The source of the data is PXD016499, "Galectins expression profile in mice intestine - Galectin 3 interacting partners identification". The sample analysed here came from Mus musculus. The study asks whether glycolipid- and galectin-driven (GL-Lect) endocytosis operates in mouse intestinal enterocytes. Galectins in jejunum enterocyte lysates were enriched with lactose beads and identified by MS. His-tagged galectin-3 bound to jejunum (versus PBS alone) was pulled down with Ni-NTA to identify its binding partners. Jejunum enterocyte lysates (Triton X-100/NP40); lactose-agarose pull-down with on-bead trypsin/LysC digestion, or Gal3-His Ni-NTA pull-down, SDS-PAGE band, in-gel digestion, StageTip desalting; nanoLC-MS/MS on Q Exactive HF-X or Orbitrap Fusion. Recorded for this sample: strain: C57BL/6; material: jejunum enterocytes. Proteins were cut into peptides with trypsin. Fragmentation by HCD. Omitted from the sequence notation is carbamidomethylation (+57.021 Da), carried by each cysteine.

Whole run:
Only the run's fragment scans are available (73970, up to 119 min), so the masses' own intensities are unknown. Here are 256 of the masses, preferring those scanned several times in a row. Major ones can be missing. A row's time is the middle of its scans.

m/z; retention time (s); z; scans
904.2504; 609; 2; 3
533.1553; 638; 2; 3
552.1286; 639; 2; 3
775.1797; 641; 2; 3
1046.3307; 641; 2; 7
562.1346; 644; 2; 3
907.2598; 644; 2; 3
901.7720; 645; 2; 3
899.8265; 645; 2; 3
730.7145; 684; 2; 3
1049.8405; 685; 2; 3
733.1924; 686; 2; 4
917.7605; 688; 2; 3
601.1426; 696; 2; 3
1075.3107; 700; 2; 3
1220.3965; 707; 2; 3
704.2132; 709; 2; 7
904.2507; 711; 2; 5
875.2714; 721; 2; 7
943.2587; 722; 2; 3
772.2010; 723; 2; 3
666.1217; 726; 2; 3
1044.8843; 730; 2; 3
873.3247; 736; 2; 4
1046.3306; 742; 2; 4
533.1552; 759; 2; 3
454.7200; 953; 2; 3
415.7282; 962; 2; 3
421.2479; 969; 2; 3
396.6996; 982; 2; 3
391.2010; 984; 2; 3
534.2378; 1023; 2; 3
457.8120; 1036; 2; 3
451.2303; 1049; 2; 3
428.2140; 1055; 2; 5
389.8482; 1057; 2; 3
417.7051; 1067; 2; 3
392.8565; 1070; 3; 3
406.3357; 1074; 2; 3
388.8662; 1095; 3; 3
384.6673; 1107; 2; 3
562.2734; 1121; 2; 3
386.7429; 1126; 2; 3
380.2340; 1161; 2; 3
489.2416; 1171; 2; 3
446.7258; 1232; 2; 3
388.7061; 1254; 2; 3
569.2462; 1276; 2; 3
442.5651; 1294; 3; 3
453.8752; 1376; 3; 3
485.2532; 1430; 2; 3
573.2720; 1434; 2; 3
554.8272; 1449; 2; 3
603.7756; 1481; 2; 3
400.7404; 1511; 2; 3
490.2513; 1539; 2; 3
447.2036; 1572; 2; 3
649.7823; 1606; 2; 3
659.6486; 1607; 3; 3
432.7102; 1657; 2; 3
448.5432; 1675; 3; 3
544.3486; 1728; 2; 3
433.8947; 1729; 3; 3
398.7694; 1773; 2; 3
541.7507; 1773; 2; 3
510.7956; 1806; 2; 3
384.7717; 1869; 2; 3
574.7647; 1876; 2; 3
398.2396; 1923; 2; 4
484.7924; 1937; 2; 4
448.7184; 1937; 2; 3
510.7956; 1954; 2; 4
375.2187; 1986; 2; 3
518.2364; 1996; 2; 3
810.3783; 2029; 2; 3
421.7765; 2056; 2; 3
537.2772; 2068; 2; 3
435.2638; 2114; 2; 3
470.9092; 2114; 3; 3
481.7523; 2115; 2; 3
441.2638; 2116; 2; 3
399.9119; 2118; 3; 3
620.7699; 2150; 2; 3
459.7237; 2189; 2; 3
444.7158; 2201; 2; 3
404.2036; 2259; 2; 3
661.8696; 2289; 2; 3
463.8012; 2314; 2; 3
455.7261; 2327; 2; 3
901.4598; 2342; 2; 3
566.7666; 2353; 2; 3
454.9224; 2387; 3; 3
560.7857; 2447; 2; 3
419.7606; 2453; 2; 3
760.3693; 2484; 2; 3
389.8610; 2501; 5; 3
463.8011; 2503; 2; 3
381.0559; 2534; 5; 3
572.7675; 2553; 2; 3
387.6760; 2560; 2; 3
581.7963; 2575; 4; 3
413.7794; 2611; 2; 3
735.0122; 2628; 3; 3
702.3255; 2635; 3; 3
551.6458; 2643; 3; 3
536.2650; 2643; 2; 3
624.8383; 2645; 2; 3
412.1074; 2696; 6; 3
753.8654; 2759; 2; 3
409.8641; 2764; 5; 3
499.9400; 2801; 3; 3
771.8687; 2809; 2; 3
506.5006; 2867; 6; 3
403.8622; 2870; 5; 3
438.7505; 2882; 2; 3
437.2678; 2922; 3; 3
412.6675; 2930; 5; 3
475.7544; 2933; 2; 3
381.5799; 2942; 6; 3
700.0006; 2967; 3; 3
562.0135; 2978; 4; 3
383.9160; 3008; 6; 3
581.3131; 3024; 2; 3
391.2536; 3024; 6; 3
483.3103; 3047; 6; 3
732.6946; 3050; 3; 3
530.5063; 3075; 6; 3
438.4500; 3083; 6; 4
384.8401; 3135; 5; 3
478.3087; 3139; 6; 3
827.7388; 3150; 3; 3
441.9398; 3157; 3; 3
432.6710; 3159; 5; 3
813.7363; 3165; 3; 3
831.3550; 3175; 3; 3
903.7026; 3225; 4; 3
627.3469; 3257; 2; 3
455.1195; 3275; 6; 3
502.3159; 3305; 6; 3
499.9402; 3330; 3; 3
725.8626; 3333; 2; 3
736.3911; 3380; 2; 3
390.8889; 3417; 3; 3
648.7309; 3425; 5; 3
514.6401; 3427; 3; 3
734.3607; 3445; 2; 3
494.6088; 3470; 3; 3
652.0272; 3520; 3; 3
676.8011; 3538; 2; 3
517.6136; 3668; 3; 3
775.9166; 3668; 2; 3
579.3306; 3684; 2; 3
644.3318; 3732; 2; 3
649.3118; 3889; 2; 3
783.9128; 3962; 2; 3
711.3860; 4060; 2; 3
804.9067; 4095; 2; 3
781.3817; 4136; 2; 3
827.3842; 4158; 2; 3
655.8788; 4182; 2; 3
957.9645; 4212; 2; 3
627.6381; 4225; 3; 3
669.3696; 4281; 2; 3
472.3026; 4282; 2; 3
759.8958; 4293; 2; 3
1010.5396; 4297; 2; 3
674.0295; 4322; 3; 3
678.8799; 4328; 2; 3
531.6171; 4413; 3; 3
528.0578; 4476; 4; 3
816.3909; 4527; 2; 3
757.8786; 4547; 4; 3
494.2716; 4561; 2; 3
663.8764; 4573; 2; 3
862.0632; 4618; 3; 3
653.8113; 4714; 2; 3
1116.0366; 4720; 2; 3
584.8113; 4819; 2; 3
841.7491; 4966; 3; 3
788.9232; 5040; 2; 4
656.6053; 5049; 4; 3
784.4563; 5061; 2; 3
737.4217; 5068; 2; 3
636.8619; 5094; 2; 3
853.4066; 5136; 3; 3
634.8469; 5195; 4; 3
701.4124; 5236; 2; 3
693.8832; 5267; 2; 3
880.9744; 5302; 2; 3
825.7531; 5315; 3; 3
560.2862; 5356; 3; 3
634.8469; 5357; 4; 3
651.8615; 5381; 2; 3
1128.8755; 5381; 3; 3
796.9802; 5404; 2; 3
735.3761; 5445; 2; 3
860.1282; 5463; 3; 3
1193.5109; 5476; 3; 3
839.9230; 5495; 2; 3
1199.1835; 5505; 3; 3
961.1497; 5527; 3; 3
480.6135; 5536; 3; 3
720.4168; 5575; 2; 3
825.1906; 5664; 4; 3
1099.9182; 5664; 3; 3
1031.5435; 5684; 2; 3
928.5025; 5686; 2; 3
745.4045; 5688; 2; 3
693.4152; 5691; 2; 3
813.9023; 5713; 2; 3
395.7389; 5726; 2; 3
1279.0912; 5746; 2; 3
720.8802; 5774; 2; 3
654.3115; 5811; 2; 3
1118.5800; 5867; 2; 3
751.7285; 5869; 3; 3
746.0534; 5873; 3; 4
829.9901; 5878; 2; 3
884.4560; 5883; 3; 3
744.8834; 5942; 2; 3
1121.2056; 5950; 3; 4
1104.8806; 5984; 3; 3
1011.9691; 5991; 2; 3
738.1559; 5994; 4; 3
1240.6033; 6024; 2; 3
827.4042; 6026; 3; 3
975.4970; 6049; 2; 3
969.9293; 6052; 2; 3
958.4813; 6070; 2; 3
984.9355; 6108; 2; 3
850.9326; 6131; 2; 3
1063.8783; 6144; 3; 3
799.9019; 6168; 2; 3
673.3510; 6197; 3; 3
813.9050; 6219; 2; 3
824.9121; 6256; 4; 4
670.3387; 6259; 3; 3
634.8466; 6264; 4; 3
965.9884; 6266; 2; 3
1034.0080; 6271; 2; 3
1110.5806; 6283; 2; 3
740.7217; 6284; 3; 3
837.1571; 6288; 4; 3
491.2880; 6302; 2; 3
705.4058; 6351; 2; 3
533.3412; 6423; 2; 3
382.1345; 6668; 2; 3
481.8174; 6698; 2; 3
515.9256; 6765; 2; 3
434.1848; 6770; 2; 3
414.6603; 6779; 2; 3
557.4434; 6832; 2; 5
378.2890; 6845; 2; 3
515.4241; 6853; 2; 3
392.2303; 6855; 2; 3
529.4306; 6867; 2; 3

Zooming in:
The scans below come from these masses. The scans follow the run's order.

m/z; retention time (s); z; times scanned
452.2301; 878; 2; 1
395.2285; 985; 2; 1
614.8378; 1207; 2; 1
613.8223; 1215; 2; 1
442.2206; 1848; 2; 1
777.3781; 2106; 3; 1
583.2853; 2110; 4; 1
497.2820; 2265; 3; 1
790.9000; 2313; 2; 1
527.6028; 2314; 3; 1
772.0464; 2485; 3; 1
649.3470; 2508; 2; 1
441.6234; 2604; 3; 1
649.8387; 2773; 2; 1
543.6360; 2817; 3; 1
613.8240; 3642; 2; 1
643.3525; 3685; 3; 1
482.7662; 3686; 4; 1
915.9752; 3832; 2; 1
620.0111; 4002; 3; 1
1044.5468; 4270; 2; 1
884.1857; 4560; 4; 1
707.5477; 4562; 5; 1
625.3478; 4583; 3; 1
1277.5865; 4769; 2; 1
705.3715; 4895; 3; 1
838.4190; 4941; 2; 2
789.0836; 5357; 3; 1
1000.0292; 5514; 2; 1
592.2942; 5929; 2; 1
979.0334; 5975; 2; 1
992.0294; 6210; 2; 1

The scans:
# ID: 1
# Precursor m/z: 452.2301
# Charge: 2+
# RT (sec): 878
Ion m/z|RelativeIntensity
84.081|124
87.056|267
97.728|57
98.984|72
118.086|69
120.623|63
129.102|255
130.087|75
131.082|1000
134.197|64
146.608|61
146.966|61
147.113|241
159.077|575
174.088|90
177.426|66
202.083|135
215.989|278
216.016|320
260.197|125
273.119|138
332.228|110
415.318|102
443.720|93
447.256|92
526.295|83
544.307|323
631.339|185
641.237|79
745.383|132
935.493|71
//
Likeliest peptide: SANSPDGKK
Estimated probability: 99%
Competing matches: nothing close
Fragment annotation:
- 131.082: a2
- 159.077: b2
- 544.307: y5
- 87.056: N immonium
- 129.102: y1-H2O
- 147.113: y1
- 631.339: y6
- 273.119: b3
- 202.083: internal-NS
- 745.383: y7
- 84.081: K-NH3 immonium
- 332.228: y3
- 443.720: parent-NH3++
- 447.256: y4
- 174.088: internal-NS-CO
- 526.295: y5-H2O
- 130.087: y1-NH3

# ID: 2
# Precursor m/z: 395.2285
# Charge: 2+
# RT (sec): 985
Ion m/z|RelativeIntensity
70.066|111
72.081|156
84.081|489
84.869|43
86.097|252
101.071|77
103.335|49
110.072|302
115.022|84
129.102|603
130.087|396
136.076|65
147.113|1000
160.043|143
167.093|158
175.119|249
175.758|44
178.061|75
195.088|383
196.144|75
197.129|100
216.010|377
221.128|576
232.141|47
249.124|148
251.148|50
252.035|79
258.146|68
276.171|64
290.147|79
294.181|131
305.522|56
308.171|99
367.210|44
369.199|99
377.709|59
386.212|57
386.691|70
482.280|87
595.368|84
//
Likeliest peptide: GHLLHGR
Estimated probability: 99%
Competing matches: nothing close
Fragment annotation:
- 195.088: b2
- 110.072: H immonium
- 86.097: L/I immonium
- 175.119: y1
- 167.093: a2
- 308.171: b3
- 369.199: y3
- 482.280: y4
- 595.368: y5
- 232.141: y2

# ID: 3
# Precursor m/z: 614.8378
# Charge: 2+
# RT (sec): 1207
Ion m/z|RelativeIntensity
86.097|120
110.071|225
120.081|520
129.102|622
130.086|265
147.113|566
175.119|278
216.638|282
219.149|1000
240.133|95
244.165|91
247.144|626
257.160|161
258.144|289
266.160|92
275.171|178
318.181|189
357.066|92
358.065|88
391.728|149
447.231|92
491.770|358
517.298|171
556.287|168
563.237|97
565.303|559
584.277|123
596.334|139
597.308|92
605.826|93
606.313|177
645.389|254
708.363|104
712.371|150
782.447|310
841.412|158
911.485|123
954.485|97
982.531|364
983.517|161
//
Likeliest peptide: VFAEHKEIQK
Estimated probability: 99%
Competing matches: nothing close
Fragment annotation:
- 219.149: a2
- 247.144: b2
- 129.102: y1-H2O
- 147.113: y1
- 565.303: y9++
- 120.081: F immonium
- 982.531: y8
- 491.770: y8++
- 782.447: y6
- 258.144: y2-NH3
- 130.086: y1-NH3
- 645.389: y5
- 110.071: H immonium
- 318.181: b3
- 275.171: y2
- 606.313: parent-NH3++
- 517.298: y4
- 556.287: y9-H2O++
- 257.160: y2-H2O
- 841.412: b7
- 712.371: b6
- 391.728: y6++
- 911.485: y7
- 584.277: b5
- 86.097: L/I immonium
- 605.826: parent-H2O++
- 266.160: internal-HK
- 447.231: b4

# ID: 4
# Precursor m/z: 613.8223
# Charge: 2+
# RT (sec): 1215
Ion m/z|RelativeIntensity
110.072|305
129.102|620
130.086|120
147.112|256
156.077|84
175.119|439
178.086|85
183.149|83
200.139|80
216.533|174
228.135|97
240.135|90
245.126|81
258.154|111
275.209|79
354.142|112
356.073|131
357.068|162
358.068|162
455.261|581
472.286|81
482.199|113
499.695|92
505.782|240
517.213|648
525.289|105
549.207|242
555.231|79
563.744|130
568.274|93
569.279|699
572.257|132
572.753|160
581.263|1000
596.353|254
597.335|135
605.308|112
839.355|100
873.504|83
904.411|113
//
Likeliest peptide: DTHQVEELKK
Estimated probability: 99%
Competing matches: nothing close
Fragment annotation:
- 581.263: b5
- 129.102: y1-H2O
- 110.072: H immonium
- 147.112: y1
- 505.782: y8++
- 130.086: y1-NH3
- 482.199: b4
- 354.142: b3
- 605.308: parent-NH3++
- 839.355: b7
- 873.504: y7
- 275.209: y2

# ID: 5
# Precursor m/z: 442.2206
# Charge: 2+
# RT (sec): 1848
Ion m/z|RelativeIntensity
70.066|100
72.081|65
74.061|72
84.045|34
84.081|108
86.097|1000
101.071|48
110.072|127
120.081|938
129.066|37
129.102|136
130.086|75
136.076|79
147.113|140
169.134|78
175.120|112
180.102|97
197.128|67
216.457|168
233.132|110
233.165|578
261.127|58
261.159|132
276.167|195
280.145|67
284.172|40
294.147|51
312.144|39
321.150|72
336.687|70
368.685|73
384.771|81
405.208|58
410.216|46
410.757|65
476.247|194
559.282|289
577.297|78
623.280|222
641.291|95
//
Likeliest peptide: FLM[+15.9949]AETR
Estimated probability: 99%
Competing matches: nothing close
Fragment annotation:
- 86.097: L/I immonium
- 120.081: F immonium
- 233.165: a2
- 559.282: y5-CH4SO
- 623.280: y5
- 276.167: y2
- 476.247: y4
- 261.159: b2
- 175.120: y1
- 233.132: internal-LM[+15.9949]-CO
- 368.685: y6++
- 74.061: T immonium
- 336.687: y6-CH4SO++
- 280.145: y5-CH4SO++
- 261.127: internal-LM[+15.9949]
- 405.208: y3
- 312.144: y5++
- 84.045: E-H2O immonium

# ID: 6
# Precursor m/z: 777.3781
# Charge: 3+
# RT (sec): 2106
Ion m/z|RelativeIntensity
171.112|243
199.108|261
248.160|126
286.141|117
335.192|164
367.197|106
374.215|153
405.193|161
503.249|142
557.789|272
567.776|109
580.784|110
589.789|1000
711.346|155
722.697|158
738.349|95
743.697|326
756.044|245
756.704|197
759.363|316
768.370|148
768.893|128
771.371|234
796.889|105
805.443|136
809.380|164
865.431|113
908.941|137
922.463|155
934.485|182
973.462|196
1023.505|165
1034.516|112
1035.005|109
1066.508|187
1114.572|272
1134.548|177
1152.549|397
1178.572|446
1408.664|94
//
Likeliest peptide: TPSVESHALTEPM[+15.9949]EDKNISTK
Estimated probability: 99%
Competing matches: nothing close
Fragment annotation:
- 589.789: y10++
- 1178.572: y10
- 1152.549: b11
- 743.697: y20+++
- 1114.572: y10-CH4SO
- 557.789: y10-CH4SO++
- 199.108: b2
- 756.044: parent-CH4SO+++
- 171.112: a2
- 771.371: parent-H2O+++
- 973.462: y17++
- 1066.508: y19++
- 934.485: y8
- 1134.548: b11-H2O
- 1023.505: b10
- 335.192: y3
- 809.380: b8
- 405.193: b8++
- 922.463: b9
- 711.346: y19+++
- 503.249: b10-H2O++
- 908.941: y16++
- 805.443: y7
- 248.160: y2
- 286.141: b3
- 865.431: y15++
- 1034.516: y19-CH4SO++
- 580.784: y10-H2O++
- 567.776: b11-H2O++
- 367.197: b4-H2O
- 796.889: y14++
- 738.349: b7
- 1408.664: y12

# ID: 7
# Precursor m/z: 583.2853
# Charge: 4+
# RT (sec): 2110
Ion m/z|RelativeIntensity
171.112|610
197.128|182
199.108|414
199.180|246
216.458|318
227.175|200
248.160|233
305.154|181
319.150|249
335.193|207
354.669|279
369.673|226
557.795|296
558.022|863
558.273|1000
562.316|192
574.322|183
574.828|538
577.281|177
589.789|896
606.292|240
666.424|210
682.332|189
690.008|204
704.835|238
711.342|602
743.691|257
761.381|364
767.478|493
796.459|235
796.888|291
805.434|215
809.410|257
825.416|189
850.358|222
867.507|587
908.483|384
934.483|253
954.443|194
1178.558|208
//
Same neutral mass as scan 6, at another charge and at about the same time. The peaks in common include scan 6's y3, y7, y8, y10, y10++, y14++, y19+++ and y20+++.
Likeliest peptide: TPSVESHALTEPM[+15.9949]EDKNISTK
Estimated probability: 99%
Competing matches: nothing close
Fragment annotation:
- 558.273: y20++++ isotope
- 589.789: y10++
- 558.022: y20++++
- 171.112: a2
- 711.342: y19+++
- 199.108: b2
- 761.381: y13++
- 796.888: y14++
- 743.691: y20+++
- 934.483: y8
- 606.292: y16+++
- 704.835: y12++
- 248.160: y2
- 369.673: b7++
- 805.434: y7
- 1178.558: y10
- 335.193: y3
- 562.316: y5
- 682.332: y18+++
- 577.281: y15+++

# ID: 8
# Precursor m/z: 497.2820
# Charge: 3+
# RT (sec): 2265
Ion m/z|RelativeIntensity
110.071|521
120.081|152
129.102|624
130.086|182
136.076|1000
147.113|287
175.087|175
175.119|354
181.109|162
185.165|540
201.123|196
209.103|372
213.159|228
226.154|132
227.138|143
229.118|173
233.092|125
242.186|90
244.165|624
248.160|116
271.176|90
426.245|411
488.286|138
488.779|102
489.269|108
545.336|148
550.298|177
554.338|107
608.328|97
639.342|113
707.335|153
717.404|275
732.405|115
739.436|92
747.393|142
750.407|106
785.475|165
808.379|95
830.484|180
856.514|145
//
Likeliest peptide: LVEVIKTPM[+15.9949]TSQK
Estimated probability: 90%
Competing matches: nothing close
Fragment annotation:
- 129.102: y1-H2O
- 185.165: a2
- 147.113: y1
- 213.159: b2
- 130.086: y1-NH3
- 707.335: y6
- 639.342: y11++
- 608.328: b11++
- 808.379: y7
Probable co-eluting peptide: HALLDVTPK (2+, m/z 497.29): b2 209.103, y2 244.165, b5 550.298, b7 750.407, y7 785.475, y8 856.514

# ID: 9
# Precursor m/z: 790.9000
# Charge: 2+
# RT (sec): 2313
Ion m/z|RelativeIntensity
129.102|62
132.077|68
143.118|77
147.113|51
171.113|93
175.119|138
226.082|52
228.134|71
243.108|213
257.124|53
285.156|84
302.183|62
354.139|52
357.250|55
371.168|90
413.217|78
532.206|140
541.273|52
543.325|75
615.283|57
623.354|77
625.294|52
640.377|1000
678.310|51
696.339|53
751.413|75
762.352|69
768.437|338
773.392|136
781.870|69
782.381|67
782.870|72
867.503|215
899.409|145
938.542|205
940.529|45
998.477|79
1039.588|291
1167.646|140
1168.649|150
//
Likeliest peptide: VQQNIVHFGGNPDR
Estimated probability: 90%
Competing matches: nothing close
Fragment annotation:
- 899.409: y8
- 175.119: y1
- 998.477: y9
- 228.134: b2
- 762.352: y7
- 782.381: parent-NH3++
- 615.283: y6

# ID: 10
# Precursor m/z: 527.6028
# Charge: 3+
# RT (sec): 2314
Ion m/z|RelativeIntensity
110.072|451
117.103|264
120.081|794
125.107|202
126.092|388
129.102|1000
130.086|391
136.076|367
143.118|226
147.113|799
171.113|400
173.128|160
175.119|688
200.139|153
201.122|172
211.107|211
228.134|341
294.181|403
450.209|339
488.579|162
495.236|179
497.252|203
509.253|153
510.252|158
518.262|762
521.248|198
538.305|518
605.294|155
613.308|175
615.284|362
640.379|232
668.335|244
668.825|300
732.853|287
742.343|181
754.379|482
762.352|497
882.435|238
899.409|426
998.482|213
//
The same neutral mass as scan 9, at another charge and at about the same time. Recurring here: scan 9's b2, y1, y6, y7, y8 and y9.
Likeliest peptide: VQQNIVHFGGNPDR
Estimated probability: 99%
Competing matches: nothing close
Fragment annotation:
- 120.081: F immonium
- 175.119: y1
- 762.352: y7
- 110.072: H immonium
- 899.409: y8
- 615.284: y6
- 228.134: b2
- 450.209: y8++
- 668.825: y12-NH3++
- 732.853: y13-NH3++
- 668.335: y12-H2O++
- 998.482: y9
- 211.107: b2-NH3
- 613.308: y11++
- 200.139: a2

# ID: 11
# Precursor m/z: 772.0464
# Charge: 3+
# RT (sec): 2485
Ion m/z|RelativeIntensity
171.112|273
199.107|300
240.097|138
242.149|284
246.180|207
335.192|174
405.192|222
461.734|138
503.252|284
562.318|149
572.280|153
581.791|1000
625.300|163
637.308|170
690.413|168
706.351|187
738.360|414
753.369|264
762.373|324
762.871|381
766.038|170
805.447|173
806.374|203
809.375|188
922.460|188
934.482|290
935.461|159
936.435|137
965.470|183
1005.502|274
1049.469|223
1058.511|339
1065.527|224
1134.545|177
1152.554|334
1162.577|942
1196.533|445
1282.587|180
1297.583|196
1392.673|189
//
Relative to scan 7, the neutral mass is about 15.99 Da lighter. Recurring here: that scan's b2, y3, y5, y7 and y8. Moved by the same mass, divided by the ion's charge: that scan's y10 to 1162.577, y10++ to 581.791, y13++ to 753.369, y20+++ to 738.360.
Likeliest peptide: TPSVESHALTEPMEDKNISTK
Estimated probability: 99%
Competing matches: nothing close
Fragment annotation:
- 581.791: y10++
- 1162.577: y10
- 738.360: y20+++
- 1058.511: y19++
- 1152.554: b11
- 199.107: b2
- 934.482: y8
- 503.252: b10-H2O++
- 1005.502: b10-H2O
- 171.112: a2
- 753.369: y13++
- 1065.527: y9
- 405.192: b8++
- 1392.673: y12
- 922.460: b9
- 809.375: b8
- 965.470: y17++
- 1134.545: b11-H2O
- 335.192: y3
- 805.447: y7
- 637.308: y11-H2O++
- 766.038: parent-H2O+++
- 690.413: y6
- 625.300: b12++
- 562.318: y5
- 461.734: b9++

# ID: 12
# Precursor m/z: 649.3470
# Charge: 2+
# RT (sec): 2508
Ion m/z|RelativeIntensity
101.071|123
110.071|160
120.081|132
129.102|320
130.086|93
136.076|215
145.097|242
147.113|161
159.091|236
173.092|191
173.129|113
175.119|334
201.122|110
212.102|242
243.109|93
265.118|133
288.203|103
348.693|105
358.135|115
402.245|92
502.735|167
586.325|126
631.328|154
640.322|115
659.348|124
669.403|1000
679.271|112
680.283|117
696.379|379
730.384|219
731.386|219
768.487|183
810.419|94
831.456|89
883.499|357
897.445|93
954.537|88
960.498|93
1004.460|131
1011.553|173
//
Likeliest peptide: TANGADVPQGVIR
Estimated probability: 99%
Competing matches: nothing close
Fragment annotation:
- 669.403: y6
- 883.499: y8
- 175.119: y1
- 145.097: a2
- 173.092: b2
- 1011.553: y10
- 101.071: Q immonium
- 358.135: internal-NGAD
- 288.203: y2
- 243.109: internal-ANG
- 954.537: y9

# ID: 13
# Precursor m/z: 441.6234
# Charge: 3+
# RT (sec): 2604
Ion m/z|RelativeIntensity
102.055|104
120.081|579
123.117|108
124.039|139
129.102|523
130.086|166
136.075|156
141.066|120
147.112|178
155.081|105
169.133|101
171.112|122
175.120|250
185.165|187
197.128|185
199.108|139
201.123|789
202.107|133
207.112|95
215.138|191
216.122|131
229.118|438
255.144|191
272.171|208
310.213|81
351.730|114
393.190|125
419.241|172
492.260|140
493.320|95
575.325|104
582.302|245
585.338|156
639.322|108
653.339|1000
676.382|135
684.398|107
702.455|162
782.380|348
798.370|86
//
Likeliest peptide: KGPPLKPVLFVK
Estimated probability: 90%
Competing matches: nothing close
Fragment annotation:
- 120.081: F immonium
- 129.102: y1-H2O
- 197.128: y3++
- 147.112: y1
- 130.086: y1-NH3
- 702.455: y6
- 351.730: y6++

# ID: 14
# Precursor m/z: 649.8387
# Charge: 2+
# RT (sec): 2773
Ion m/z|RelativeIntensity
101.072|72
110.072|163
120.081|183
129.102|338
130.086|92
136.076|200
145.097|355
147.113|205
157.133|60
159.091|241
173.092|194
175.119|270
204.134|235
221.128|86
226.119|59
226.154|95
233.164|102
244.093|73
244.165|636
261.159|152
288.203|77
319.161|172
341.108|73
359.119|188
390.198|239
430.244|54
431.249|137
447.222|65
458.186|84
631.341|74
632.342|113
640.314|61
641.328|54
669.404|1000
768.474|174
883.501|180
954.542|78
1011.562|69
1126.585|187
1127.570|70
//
Relative to scan 12, this peptide measures about 0.98 Da heavier. Recurring here: that scan's b2, y1, y2, y6, y8, y9 and y10.
Likeliest peptide: TAN[+0.9840]GADVPQGVIR
Estimated probability: 99%
Competing matches: nothing close
Fragment annotation:
- 669.404: y6
- 145.097: a2
- 175.119: y1
- 173.092: b2
- 359.119: internal-N[+0.9840]GAD
- 1126.585: y11
- 883.501: y8
- 768.474: y7
- 954.542: y9
- 288.203: y2
- 244.093: internal-AN[+0.9840]G
- 101.072: Q immonium
- 1011.562: y10
- 641.328: parent-NH3++

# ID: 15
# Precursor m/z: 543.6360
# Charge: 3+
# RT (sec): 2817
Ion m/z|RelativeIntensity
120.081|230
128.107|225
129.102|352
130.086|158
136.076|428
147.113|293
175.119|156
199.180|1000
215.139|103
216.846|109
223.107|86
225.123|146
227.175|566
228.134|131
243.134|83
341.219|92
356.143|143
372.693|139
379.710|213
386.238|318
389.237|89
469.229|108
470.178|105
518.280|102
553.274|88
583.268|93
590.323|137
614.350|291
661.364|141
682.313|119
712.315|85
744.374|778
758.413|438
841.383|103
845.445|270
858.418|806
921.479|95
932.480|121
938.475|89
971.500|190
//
Likeliest peptide: ELKAAISDSVVEPAAK at M+1
Estimated probability: 85%
Competing matches: other 15%
Fragment annotation:
- 129.102: y1-H2O
- 386.238: y4
- 147.113: y1
- 614.350: y6
- 130.086: y1-NH3
- 225.123: b2-H2O
- 661.364: b13-H2O++
- 215.139: a2
- 243.134: b2

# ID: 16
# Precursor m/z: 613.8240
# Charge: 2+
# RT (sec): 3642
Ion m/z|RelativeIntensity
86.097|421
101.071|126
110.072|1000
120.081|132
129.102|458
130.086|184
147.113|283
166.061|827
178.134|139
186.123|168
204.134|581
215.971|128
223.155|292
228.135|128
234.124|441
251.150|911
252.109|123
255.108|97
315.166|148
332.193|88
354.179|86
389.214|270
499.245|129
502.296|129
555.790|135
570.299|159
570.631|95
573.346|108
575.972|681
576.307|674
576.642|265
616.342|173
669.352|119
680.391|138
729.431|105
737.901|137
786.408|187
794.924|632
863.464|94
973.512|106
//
Likeliest peptide: none found

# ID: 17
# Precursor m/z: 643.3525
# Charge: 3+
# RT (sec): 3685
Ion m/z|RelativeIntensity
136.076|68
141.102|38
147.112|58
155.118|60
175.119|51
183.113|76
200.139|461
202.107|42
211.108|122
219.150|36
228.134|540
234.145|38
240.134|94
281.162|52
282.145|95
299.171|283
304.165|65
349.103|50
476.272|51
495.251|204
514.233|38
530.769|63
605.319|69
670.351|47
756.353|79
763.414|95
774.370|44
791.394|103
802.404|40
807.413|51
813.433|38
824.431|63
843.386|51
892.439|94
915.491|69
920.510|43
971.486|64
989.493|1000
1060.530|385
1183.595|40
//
Likeliest peptide: VGFVTYNKVLHFYNVK
Estimated probability: 90%
Competing matches: nothing close
Fragment annotation:
- 763.414: y12++
- 892.439: b8-NH3
- 136.076: Y immonium
- 304.165: b3
- 147.112: y1
- 807.413: y6
- 670.351: y5
- 920.510: y7
Probable co-eluting peptide: NLAPTWEELSK (2+, m/z 644.33): b2 228.134, y2 234.145, b3 299.171, y4 476.272, y6 791.394, y8 989.493, y9 1060.530

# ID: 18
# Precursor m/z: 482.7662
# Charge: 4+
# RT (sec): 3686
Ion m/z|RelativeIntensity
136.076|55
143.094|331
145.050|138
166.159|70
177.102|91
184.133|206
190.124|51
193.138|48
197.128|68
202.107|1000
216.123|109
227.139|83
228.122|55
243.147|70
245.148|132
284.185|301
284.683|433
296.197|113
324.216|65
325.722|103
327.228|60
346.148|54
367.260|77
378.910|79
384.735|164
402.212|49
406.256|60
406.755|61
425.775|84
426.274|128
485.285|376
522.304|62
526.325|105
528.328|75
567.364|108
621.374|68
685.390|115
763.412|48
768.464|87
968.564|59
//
Likeliest peptide: VGFVTYNKVLHFYNVK
Estimated probability: 60%
Competing matches: other 40%
Fragment annotation:
- 136.076: Y immonium
- 763.412: y12++

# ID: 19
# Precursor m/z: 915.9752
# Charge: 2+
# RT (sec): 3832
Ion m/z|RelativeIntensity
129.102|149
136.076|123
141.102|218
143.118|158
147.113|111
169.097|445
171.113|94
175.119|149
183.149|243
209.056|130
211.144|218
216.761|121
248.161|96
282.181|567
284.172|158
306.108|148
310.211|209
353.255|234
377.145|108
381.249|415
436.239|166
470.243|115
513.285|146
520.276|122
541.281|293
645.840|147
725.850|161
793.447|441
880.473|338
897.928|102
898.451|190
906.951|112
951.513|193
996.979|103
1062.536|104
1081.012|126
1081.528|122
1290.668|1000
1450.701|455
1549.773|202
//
Likeliest peptide: APIVCPNQASPFLSTTK
Estimated probability: 99%
Competing matches: nothing close
Fragment annotation:
- 1290.668: y12
- 282.181: b3
- 1450.701: y13
- 169.097: b2
- 793.447: y7
- 381.249: b4
- 880.473: y8
- 541.281: b5
- 183.149: internal-PI-CO
- 353.255: a4
- 211.144: internal-PI
- 141.102: a2
- 310.211: internal-PIV
- 1549.773: y14
- 951.513: y9
- 436.239: y4
- 725.850: y13++
- 129.102: y1-H2O
- 645.840: y12++
- 513.285: a5
- 470.243: internal-PIVC
- 147.113: y1
- 1062.536: y10-NH3
- 248.161: y2

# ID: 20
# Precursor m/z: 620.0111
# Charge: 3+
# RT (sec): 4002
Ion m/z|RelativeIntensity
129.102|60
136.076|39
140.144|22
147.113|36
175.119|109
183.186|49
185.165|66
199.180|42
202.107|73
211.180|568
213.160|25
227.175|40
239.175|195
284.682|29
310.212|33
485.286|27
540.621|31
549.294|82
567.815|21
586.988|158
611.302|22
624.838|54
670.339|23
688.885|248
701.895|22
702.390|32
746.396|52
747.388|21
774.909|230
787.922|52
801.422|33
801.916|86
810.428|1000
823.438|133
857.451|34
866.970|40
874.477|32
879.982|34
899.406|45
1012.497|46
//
Likeliest peptide: [+26.0157]-VLAGDKNFITAEELRR
Estimated probability: 85%
Competing matches: other 15%
Fragment annotation:
- 810.428: y14++
- 211.180: a2
- 688.885: y11++
- 774.909: y13++
- 239.175: b2
- 175.119: y1
- 801.916: y14-NH3++
- 624.838: y10++
- 746.396: y12++
- 866.970: y15++
- 857.451: y7-NH3
- 801.422: y14-H2O++
- 310.212: b3
- 874.477: y7
- 702.390: y5
- 540.621: y14+++
- 567.815: y9++

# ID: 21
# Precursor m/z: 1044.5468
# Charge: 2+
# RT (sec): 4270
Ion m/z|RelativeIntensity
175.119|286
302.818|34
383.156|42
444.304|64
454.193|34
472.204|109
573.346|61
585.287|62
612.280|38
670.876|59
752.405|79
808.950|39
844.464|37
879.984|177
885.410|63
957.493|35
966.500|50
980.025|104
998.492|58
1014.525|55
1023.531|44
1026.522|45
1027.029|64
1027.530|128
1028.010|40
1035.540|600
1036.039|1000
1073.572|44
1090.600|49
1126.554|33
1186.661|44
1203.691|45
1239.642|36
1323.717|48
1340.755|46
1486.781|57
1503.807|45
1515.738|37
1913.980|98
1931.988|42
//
Likeliest peptide: EAEAAIYHLQLFEELRR
Estimated probability: 99%
Competing matches: nothing close
Fragment annotation:
- 1036.039: parent-NH3++
- 1035.540: parent-H2O++
- 175.119: y1
- 879.984: y14++
- 472.204: b5
- 980.025: y16++
- 1913.980: b16
- 752.405: y11++
- 444.304: y3
- 885.410: b8
- 585.287: b6
- 573.346: y4
- 670.876: y10++
- 998.492: b9
- 1486.781: y11-NH3
- 1090.600: y8
- 1323.717: y10-NH3
- 1340.755: y10
- 1503.807: y11
- 1203.691: y9
- 1073.572: y8-NH3
- 1186.661: y9-NH3
- 383.156: b4-H2O
- 808.950: y12++
- 1515.738: b13
- 844.464: y13++
- 1239.642: b11
- 957.493: b16++
- 454.193: b5-H2O
- 1126.554: b10

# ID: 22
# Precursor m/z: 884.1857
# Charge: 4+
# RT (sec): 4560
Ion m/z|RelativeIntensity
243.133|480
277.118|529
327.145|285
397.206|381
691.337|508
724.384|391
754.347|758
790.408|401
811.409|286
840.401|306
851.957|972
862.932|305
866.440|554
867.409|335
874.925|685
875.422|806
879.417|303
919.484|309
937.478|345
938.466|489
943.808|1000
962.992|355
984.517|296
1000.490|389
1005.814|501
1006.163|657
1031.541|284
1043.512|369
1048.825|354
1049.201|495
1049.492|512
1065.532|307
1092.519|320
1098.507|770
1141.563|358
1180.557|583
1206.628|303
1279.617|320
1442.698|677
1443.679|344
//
Likeliest peptide: ELFEADPERFNNFSLNLNTNHGHILVDYSK
Estimated probability: 90%
Competing matches: nothing close
Fragment annotation:
- 943.808: y24+++
- 1005.814: y26+++
- 243.133: b2
- 724.384: y6
- 397.206: y3
- 1141.563: y20-H2O++
- 962.992: y17++
- 1048.825: y27+++
- 919.484: y16++
- 862.932: y15++
- 1031.541: y9

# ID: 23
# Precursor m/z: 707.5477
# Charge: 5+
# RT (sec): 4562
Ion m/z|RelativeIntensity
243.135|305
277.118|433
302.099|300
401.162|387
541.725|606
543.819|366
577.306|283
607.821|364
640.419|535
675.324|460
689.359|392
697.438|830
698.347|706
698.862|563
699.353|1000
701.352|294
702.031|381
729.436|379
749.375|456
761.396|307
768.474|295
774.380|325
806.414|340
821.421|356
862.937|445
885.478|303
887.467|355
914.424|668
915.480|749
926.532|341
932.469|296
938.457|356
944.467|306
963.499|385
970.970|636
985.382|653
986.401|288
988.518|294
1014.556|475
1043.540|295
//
Likeliest peptide: ELFEADPERFNNFSLNLNTNHGHILVDYSK
Estimated probability: 60%
Competing matches: other 40%
Fragment annotation:
- 749.375: y13++
- 862.937: y15++
- 243.135: b2

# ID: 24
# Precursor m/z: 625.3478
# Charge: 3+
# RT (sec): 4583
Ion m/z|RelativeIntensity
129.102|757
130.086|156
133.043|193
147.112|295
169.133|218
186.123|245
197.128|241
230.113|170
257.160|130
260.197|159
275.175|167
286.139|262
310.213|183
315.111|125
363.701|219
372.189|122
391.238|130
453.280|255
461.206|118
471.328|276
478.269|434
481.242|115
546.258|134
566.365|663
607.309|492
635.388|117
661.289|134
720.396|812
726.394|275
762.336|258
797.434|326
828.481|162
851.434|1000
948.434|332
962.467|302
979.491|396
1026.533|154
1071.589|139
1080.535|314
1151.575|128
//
Likeliest peptide: ADVVISAFGSVLEDPKVK
Estimated probability: 90%
Competing matches: nothing close
Fragment annotation:
- 129.102: y1-H2O
- 147.112: y1
- 471.328: y4
- 286.139: b3
- 828.481: y7
- 130.086: y1-NH3
Probable co-eluting peptide: AGKPVICATQMLESMIK (3+, m/z 626.33): b3 257.160, y2 260.197, y3 391.238, b5 453.280, y4 478.269, b6 566.365, y5 607.309, y6 720.396, b7 726.394, b8 797.434, y7 851.434, y8 979.491, b10 1026.533, y9 1080.535, y10 1151.575

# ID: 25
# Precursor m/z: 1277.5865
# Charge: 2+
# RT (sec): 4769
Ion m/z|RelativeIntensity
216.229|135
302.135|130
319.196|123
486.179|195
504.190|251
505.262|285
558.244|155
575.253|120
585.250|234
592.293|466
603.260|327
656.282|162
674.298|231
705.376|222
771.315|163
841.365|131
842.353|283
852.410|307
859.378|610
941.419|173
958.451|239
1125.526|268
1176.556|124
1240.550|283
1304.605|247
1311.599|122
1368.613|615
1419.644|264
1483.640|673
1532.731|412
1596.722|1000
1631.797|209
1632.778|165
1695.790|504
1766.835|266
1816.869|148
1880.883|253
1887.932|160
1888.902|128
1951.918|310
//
Likeliest peptide: AETSDVANAVLDGADCIM[+15.9949]LSGETAK
Estimated probability: 99%
Competing matches: nothing close
Fragment annotation:
- 1596.722: y15
- 1483.640: y14
- 1368.613: y13
- 859.378: b9
- 1695.790: y16
- 592.293: y6
- 1532.731: y15-CH4SO
- 603.260: b6
- 1951.918: y19
- 852.410: y8
- 505.262: y5
- 1240.550: y11
- 842.353: b9-NH3
- 1125.526: y10
- 1766.835: y17
- 1419.644: y14-CH4SO
- 1880.883: y18
- 504.190: b5
- 1304.605: y13-CH4SO
- 958.451: b10
- 585.250: b6-H2O
- 674.298: b7
- 705.376: y7
- 1631.797: y16-CH4SO
- 486.179: b5-H2O
- 941.419: b10-NH3
- 771.315: b8-NH3
- 656.282: b7-H2O
- 1816.869: y18-CH4SO
- 841.365: b9-H2O
- 302.135: b3
- 1176.556: y11-CH4SO
- 319.196: y3
- 1311.599: y12

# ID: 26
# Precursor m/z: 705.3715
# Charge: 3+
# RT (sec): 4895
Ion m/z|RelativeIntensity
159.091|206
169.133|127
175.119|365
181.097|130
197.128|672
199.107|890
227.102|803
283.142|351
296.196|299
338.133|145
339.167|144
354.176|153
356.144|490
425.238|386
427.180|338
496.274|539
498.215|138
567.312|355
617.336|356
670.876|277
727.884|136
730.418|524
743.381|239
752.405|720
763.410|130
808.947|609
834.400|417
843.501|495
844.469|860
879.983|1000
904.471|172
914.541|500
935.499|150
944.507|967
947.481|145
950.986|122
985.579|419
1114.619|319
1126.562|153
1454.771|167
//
Against scan 21, this peptide measures about 26.01 Da heavier. The peaks in common include that scan's y1, y10++, y11++, y12++, y13++ and y14++. Moved by the same mass: that scan's b5 to 498.215.
Likeliest peptide: [+26.0157]-EAEAAIYHLQLFEELRR
Estimated probability: 90%
Competing matches: nothing close
Fragment annotation:
- 879.983: y14++
- 944.507: y15++
- 199.107: a2
- 844.469: y13++
- 227.102: b2
- 752.405: y11++
- 808.947: y12++
- 356.144: b3
- 175.119: y1
- 427.180: b4
- 670.876: y10++
- 935.499: y15-H2O++
- 338.133: b3-H2O
- 498.215: b5

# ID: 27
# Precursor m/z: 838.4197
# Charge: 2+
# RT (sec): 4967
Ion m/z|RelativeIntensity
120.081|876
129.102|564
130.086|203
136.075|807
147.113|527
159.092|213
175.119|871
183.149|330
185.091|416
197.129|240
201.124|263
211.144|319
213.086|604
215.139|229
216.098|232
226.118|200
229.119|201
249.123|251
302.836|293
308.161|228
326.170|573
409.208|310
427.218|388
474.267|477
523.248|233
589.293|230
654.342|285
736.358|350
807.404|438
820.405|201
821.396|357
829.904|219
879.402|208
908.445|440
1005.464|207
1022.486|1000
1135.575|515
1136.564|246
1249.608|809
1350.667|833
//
Likeliest peptide: DPLTNLNTAFDVAER
Estimated probability: 99%
Competing matches: nothing close
Fragment annotation:
- 1022.486: y9
- 120.081: F immonium
- 175.119: y1
- 1350.667: y12
- 1249.608: y11
- 213.086: b2
- 326.170: b3
- 1135.575: y10
- 474.267: y4
- 908.445: y8
- 807.404: y7
- 185.091: a2
- 427.218: b4
- 736.358: y6
- 183.149: internal-PL-CO
- 211.144: internal-PL
- 409.208: b4-H2O
- 654.342: b6
- 197.129: internal-LT-H2O
- 523.248: b5-H2O
- 216.098: internal-TN
- 589.293: y5
- 215.139: internal-LT
- 308.161: b3-H2O
- 829.904: parent-NH3++
- 1005.464: y9-NH3

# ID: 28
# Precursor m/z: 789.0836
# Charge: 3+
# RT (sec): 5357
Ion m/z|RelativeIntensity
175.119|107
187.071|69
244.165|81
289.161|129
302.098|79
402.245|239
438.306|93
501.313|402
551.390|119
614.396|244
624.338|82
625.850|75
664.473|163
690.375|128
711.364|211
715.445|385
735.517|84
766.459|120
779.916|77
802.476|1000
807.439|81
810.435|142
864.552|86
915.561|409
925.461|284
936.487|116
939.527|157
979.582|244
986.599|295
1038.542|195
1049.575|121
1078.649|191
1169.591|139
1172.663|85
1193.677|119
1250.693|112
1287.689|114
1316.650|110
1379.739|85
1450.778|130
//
Likeliest peptide: NKPPSPPAFIFMIDVSYSNIK
Estimated probability: 90%
Competing matches: nothing close
Fragment annotation:
- 925.461: y8
- 711.364: y6
- 1038.542: y9
- 810.435: y7
- 1169.591: y10
- 1049.575: b10
- 936.487: b9
- 1316.650: y11
- 624.338: y5
Probable co-eluting peptide: KPLVIIAEDVDGEALSTLVLNR (3+, m/z 789.12): y1 175.119, y2 289.161, y3 402.245, b4 438.306, y4 501.313, b5 551.390, y5 614.396, b6 664.473, y6 715.445, y7 802.476, b8 864.552, y8 915.561, b9 979.582, y9 986.599, b10 1078.649, y11 1172.663, b11 1193.677, b12 1250.693, y12 1287.689, b13 1379.739, b14 1450.778

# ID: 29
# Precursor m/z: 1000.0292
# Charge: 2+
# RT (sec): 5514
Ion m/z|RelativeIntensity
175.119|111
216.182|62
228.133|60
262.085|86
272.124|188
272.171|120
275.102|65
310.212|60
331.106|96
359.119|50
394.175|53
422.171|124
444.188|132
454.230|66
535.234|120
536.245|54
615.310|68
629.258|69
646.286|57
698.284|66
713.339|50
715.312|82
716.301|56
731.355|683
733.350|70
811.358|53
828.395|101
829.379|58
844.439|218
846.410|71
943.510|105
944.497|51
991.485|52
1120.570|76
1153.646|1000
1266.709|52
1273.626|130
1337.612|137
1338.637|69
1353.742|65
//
Likeliest peptide: DGVINM[+15.9949]SIPIVLPVSADDK
Estimated probability: 90%
Competing matches: nothing close
Fragment annotation:
- 1153.646: y11
- 731.355: y7
- 844.439: y8
- 272.124: b3
- 535.234: y5
- 943.510: y9
- 828.395: b8-H2O
- 262.085: internal-NM[+15.9949]
- 715.312: b7-H2O
- 846.410: b8
- 629.258: b6-NH3
- 1353.742: y13
- 228.133: internal-IN
- 310.212: internal-PIV
- 829.379: b8-NH3
- 646.286: b6
- 716.301: b7-NH3
- 713.339: y7-H2O

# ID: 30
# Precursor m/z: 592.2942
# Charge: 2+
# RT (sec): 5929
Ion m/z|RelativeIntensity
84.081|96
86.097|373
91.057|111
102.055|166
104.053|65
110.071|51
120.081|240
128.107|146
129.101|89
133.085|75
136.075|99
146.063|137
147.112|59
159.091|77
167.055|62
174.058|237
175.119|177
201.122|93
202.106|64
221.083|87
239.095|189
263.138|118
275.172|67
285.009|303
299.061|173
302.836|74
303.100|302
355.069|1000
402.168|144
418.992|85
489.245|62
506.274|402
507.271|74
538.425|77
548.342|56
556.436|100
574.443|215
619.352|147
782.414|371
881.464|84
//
Likeliest peptide: [+42.0106]-MEVYIPSFR
Estimated probability: 99%
Competing matches: nothing close
Fragment annotation:
- 506.274: y4
- 86.097: L/I immonium
- 782.414: y6
- 303.100: b2
- 120.081: F immonium
- 174.058: b1
- 175.119: y1
- 102.055: E immonium
- 619.352: y5
- 402.168: b3
- 146.063: a1
- 263.138: internal-VY
- 136.075: Y immonium
- 104.053: M immonium
- 489.245: y4-NH3

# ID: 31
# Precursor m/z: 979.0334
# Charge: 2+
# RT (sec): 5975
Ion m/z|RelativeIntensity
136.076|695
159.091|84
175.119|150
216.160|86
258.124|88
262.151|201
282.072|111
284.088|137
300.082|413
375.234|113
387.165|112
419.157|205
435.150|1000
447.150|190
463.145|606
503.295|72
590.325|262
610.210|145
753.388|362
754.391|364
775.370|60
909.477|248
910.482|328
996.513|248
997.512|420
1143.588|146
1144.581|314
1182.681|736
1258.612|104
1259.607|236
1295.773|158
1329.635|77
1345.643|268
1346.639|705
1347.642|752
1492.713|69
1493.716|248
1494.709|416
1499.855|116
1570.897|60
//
Likeliest peptide: WAEAGFLPEAELLNLRK
Estimated probability: 80%
Competing matches: other 20%
Fragment annotation:
- 1182.681: y10
- 1295.773: y11
- 1499.855: y13
- 387.165: b3
- 258.124: b2
- 159.091: W immonium
- 1570.897: y14
- 775.370: b7

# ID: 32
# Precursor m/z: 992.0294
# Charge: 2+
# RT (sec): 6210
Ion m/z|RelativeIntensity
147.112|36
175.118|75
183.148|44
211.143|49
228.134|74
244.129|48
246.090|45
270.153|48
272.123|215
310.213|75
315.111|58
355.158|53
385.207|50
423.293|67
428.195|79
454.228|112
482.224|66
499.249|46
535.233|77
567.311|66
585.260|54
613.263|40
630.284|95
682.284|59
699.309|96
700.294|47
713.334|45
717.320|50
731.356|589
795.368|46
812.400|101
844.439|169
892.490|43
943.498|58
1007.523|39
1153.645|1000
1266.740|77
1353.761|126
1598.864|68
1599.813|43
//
Relative to scan 29, this peptide measures about 16.00 Da lighter. Shared peaks include scan 29's b3, y5, y7, y8, y9, y11 and y13. Shifted by that mass: that scan's b6 to 630.284.
Likeliest peptide: DGVINMSIPIVLPVSADDK
Estimated probability: 99%
Competing matches: nothing close
Fragment annotation:
- 1153.645: y11
- 731.356: y7
- 272.123: b3
- 844.439: y8
- 1353.761: y13
- 812.400: b8-H2O
- 699.309: b7-H2O
- 630.284: b6
- 1266.740: y12
- 535.233: y5
- 310.213: internal-PIV
- 228.134: internal-IN
- 423.293: internal-IPIV
- 482.224: b5-NH3
- 943.498: y9
- 717.320: b7
- 385.207: b4
- 211.143: internal-IP
- 244.129: a3
- 700.294: b7-NH3
- 499.249: b5
- 246.090: internal-NM
- 183.148: internal-IP-CO
- 613.263: b6-NH3
- 147.112: y1

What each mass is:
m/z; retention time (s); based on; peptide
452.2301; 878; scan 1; SANSPDGKK
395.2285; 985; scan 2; GHLLHGR
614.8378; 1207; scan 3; VFAEHKEIQK
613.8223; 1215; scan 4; DTHQVEELKK
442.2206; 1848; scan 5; FLM[+15.9949]AETR
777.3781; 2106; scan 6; TPSVESHALTEPM[+15.9949]EDKNISTK
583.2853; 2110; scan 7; TPSVESHALTEPM[+15.9949]EDKNISTK
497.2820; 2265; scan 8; LVEVIKTPM[+15.9949]TSQK
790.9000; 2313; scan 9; VQQNIVHFGGNPDR
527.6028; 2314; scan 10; VQQNIVHFGGNPDR
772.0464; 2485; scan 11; TPSVESHALTEPMEDKNISTK
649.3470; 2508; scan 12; TANGADVPQGVIR
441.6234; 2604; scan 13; KGPPLKPVLFVK
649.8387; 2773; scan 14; TAN[+0.9840]GADVPQGVIR
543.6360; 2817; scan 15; ELKAAISDSVVEPAAK at M+1
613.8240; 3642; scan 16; no label
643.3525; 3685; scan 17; VGFVTYNKVLHFYNVK
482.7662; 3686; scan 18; VGFVTYNKVLHFYNVK (uncertain)
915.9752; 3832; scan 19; APIVCPNQASPFLSTTK
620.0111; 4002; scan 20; [+26.0157]-VLAGDKNFITAEELRR
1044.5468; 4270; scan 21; EAEAAIYHLQLFEELRR
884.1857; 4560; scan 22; ELFEADPERFNNFSLNLNTNHGHILVDYSK
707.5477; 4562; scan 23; ELFEADPERFNNFSLNLNTNHGHILVDYSK (uncertain)
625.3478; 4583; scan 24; ADVVISAFGSVLEDPKVK
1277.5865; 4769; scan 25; AETSDVANAVLDGADCIM[+15.9949]LSGETAK
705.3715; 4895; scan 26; [+26.0157]-EAEAAIYHLQLFEELRR
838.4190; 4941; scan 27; DPLTNLNTAFDVAER
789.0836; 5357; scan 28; NKPPSPPAFIFMIDVSYSNIK
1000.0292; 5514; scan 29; DGVINM[+15.9949]SIPIVLPVSADDK
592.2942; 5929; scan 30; [+42.0106]-MEVYIPSFR
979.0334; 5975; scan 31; WAEAGFLPEAELLNLRK (uncertain)
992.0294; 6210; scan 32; DGVINMSIPIVLPVSADDK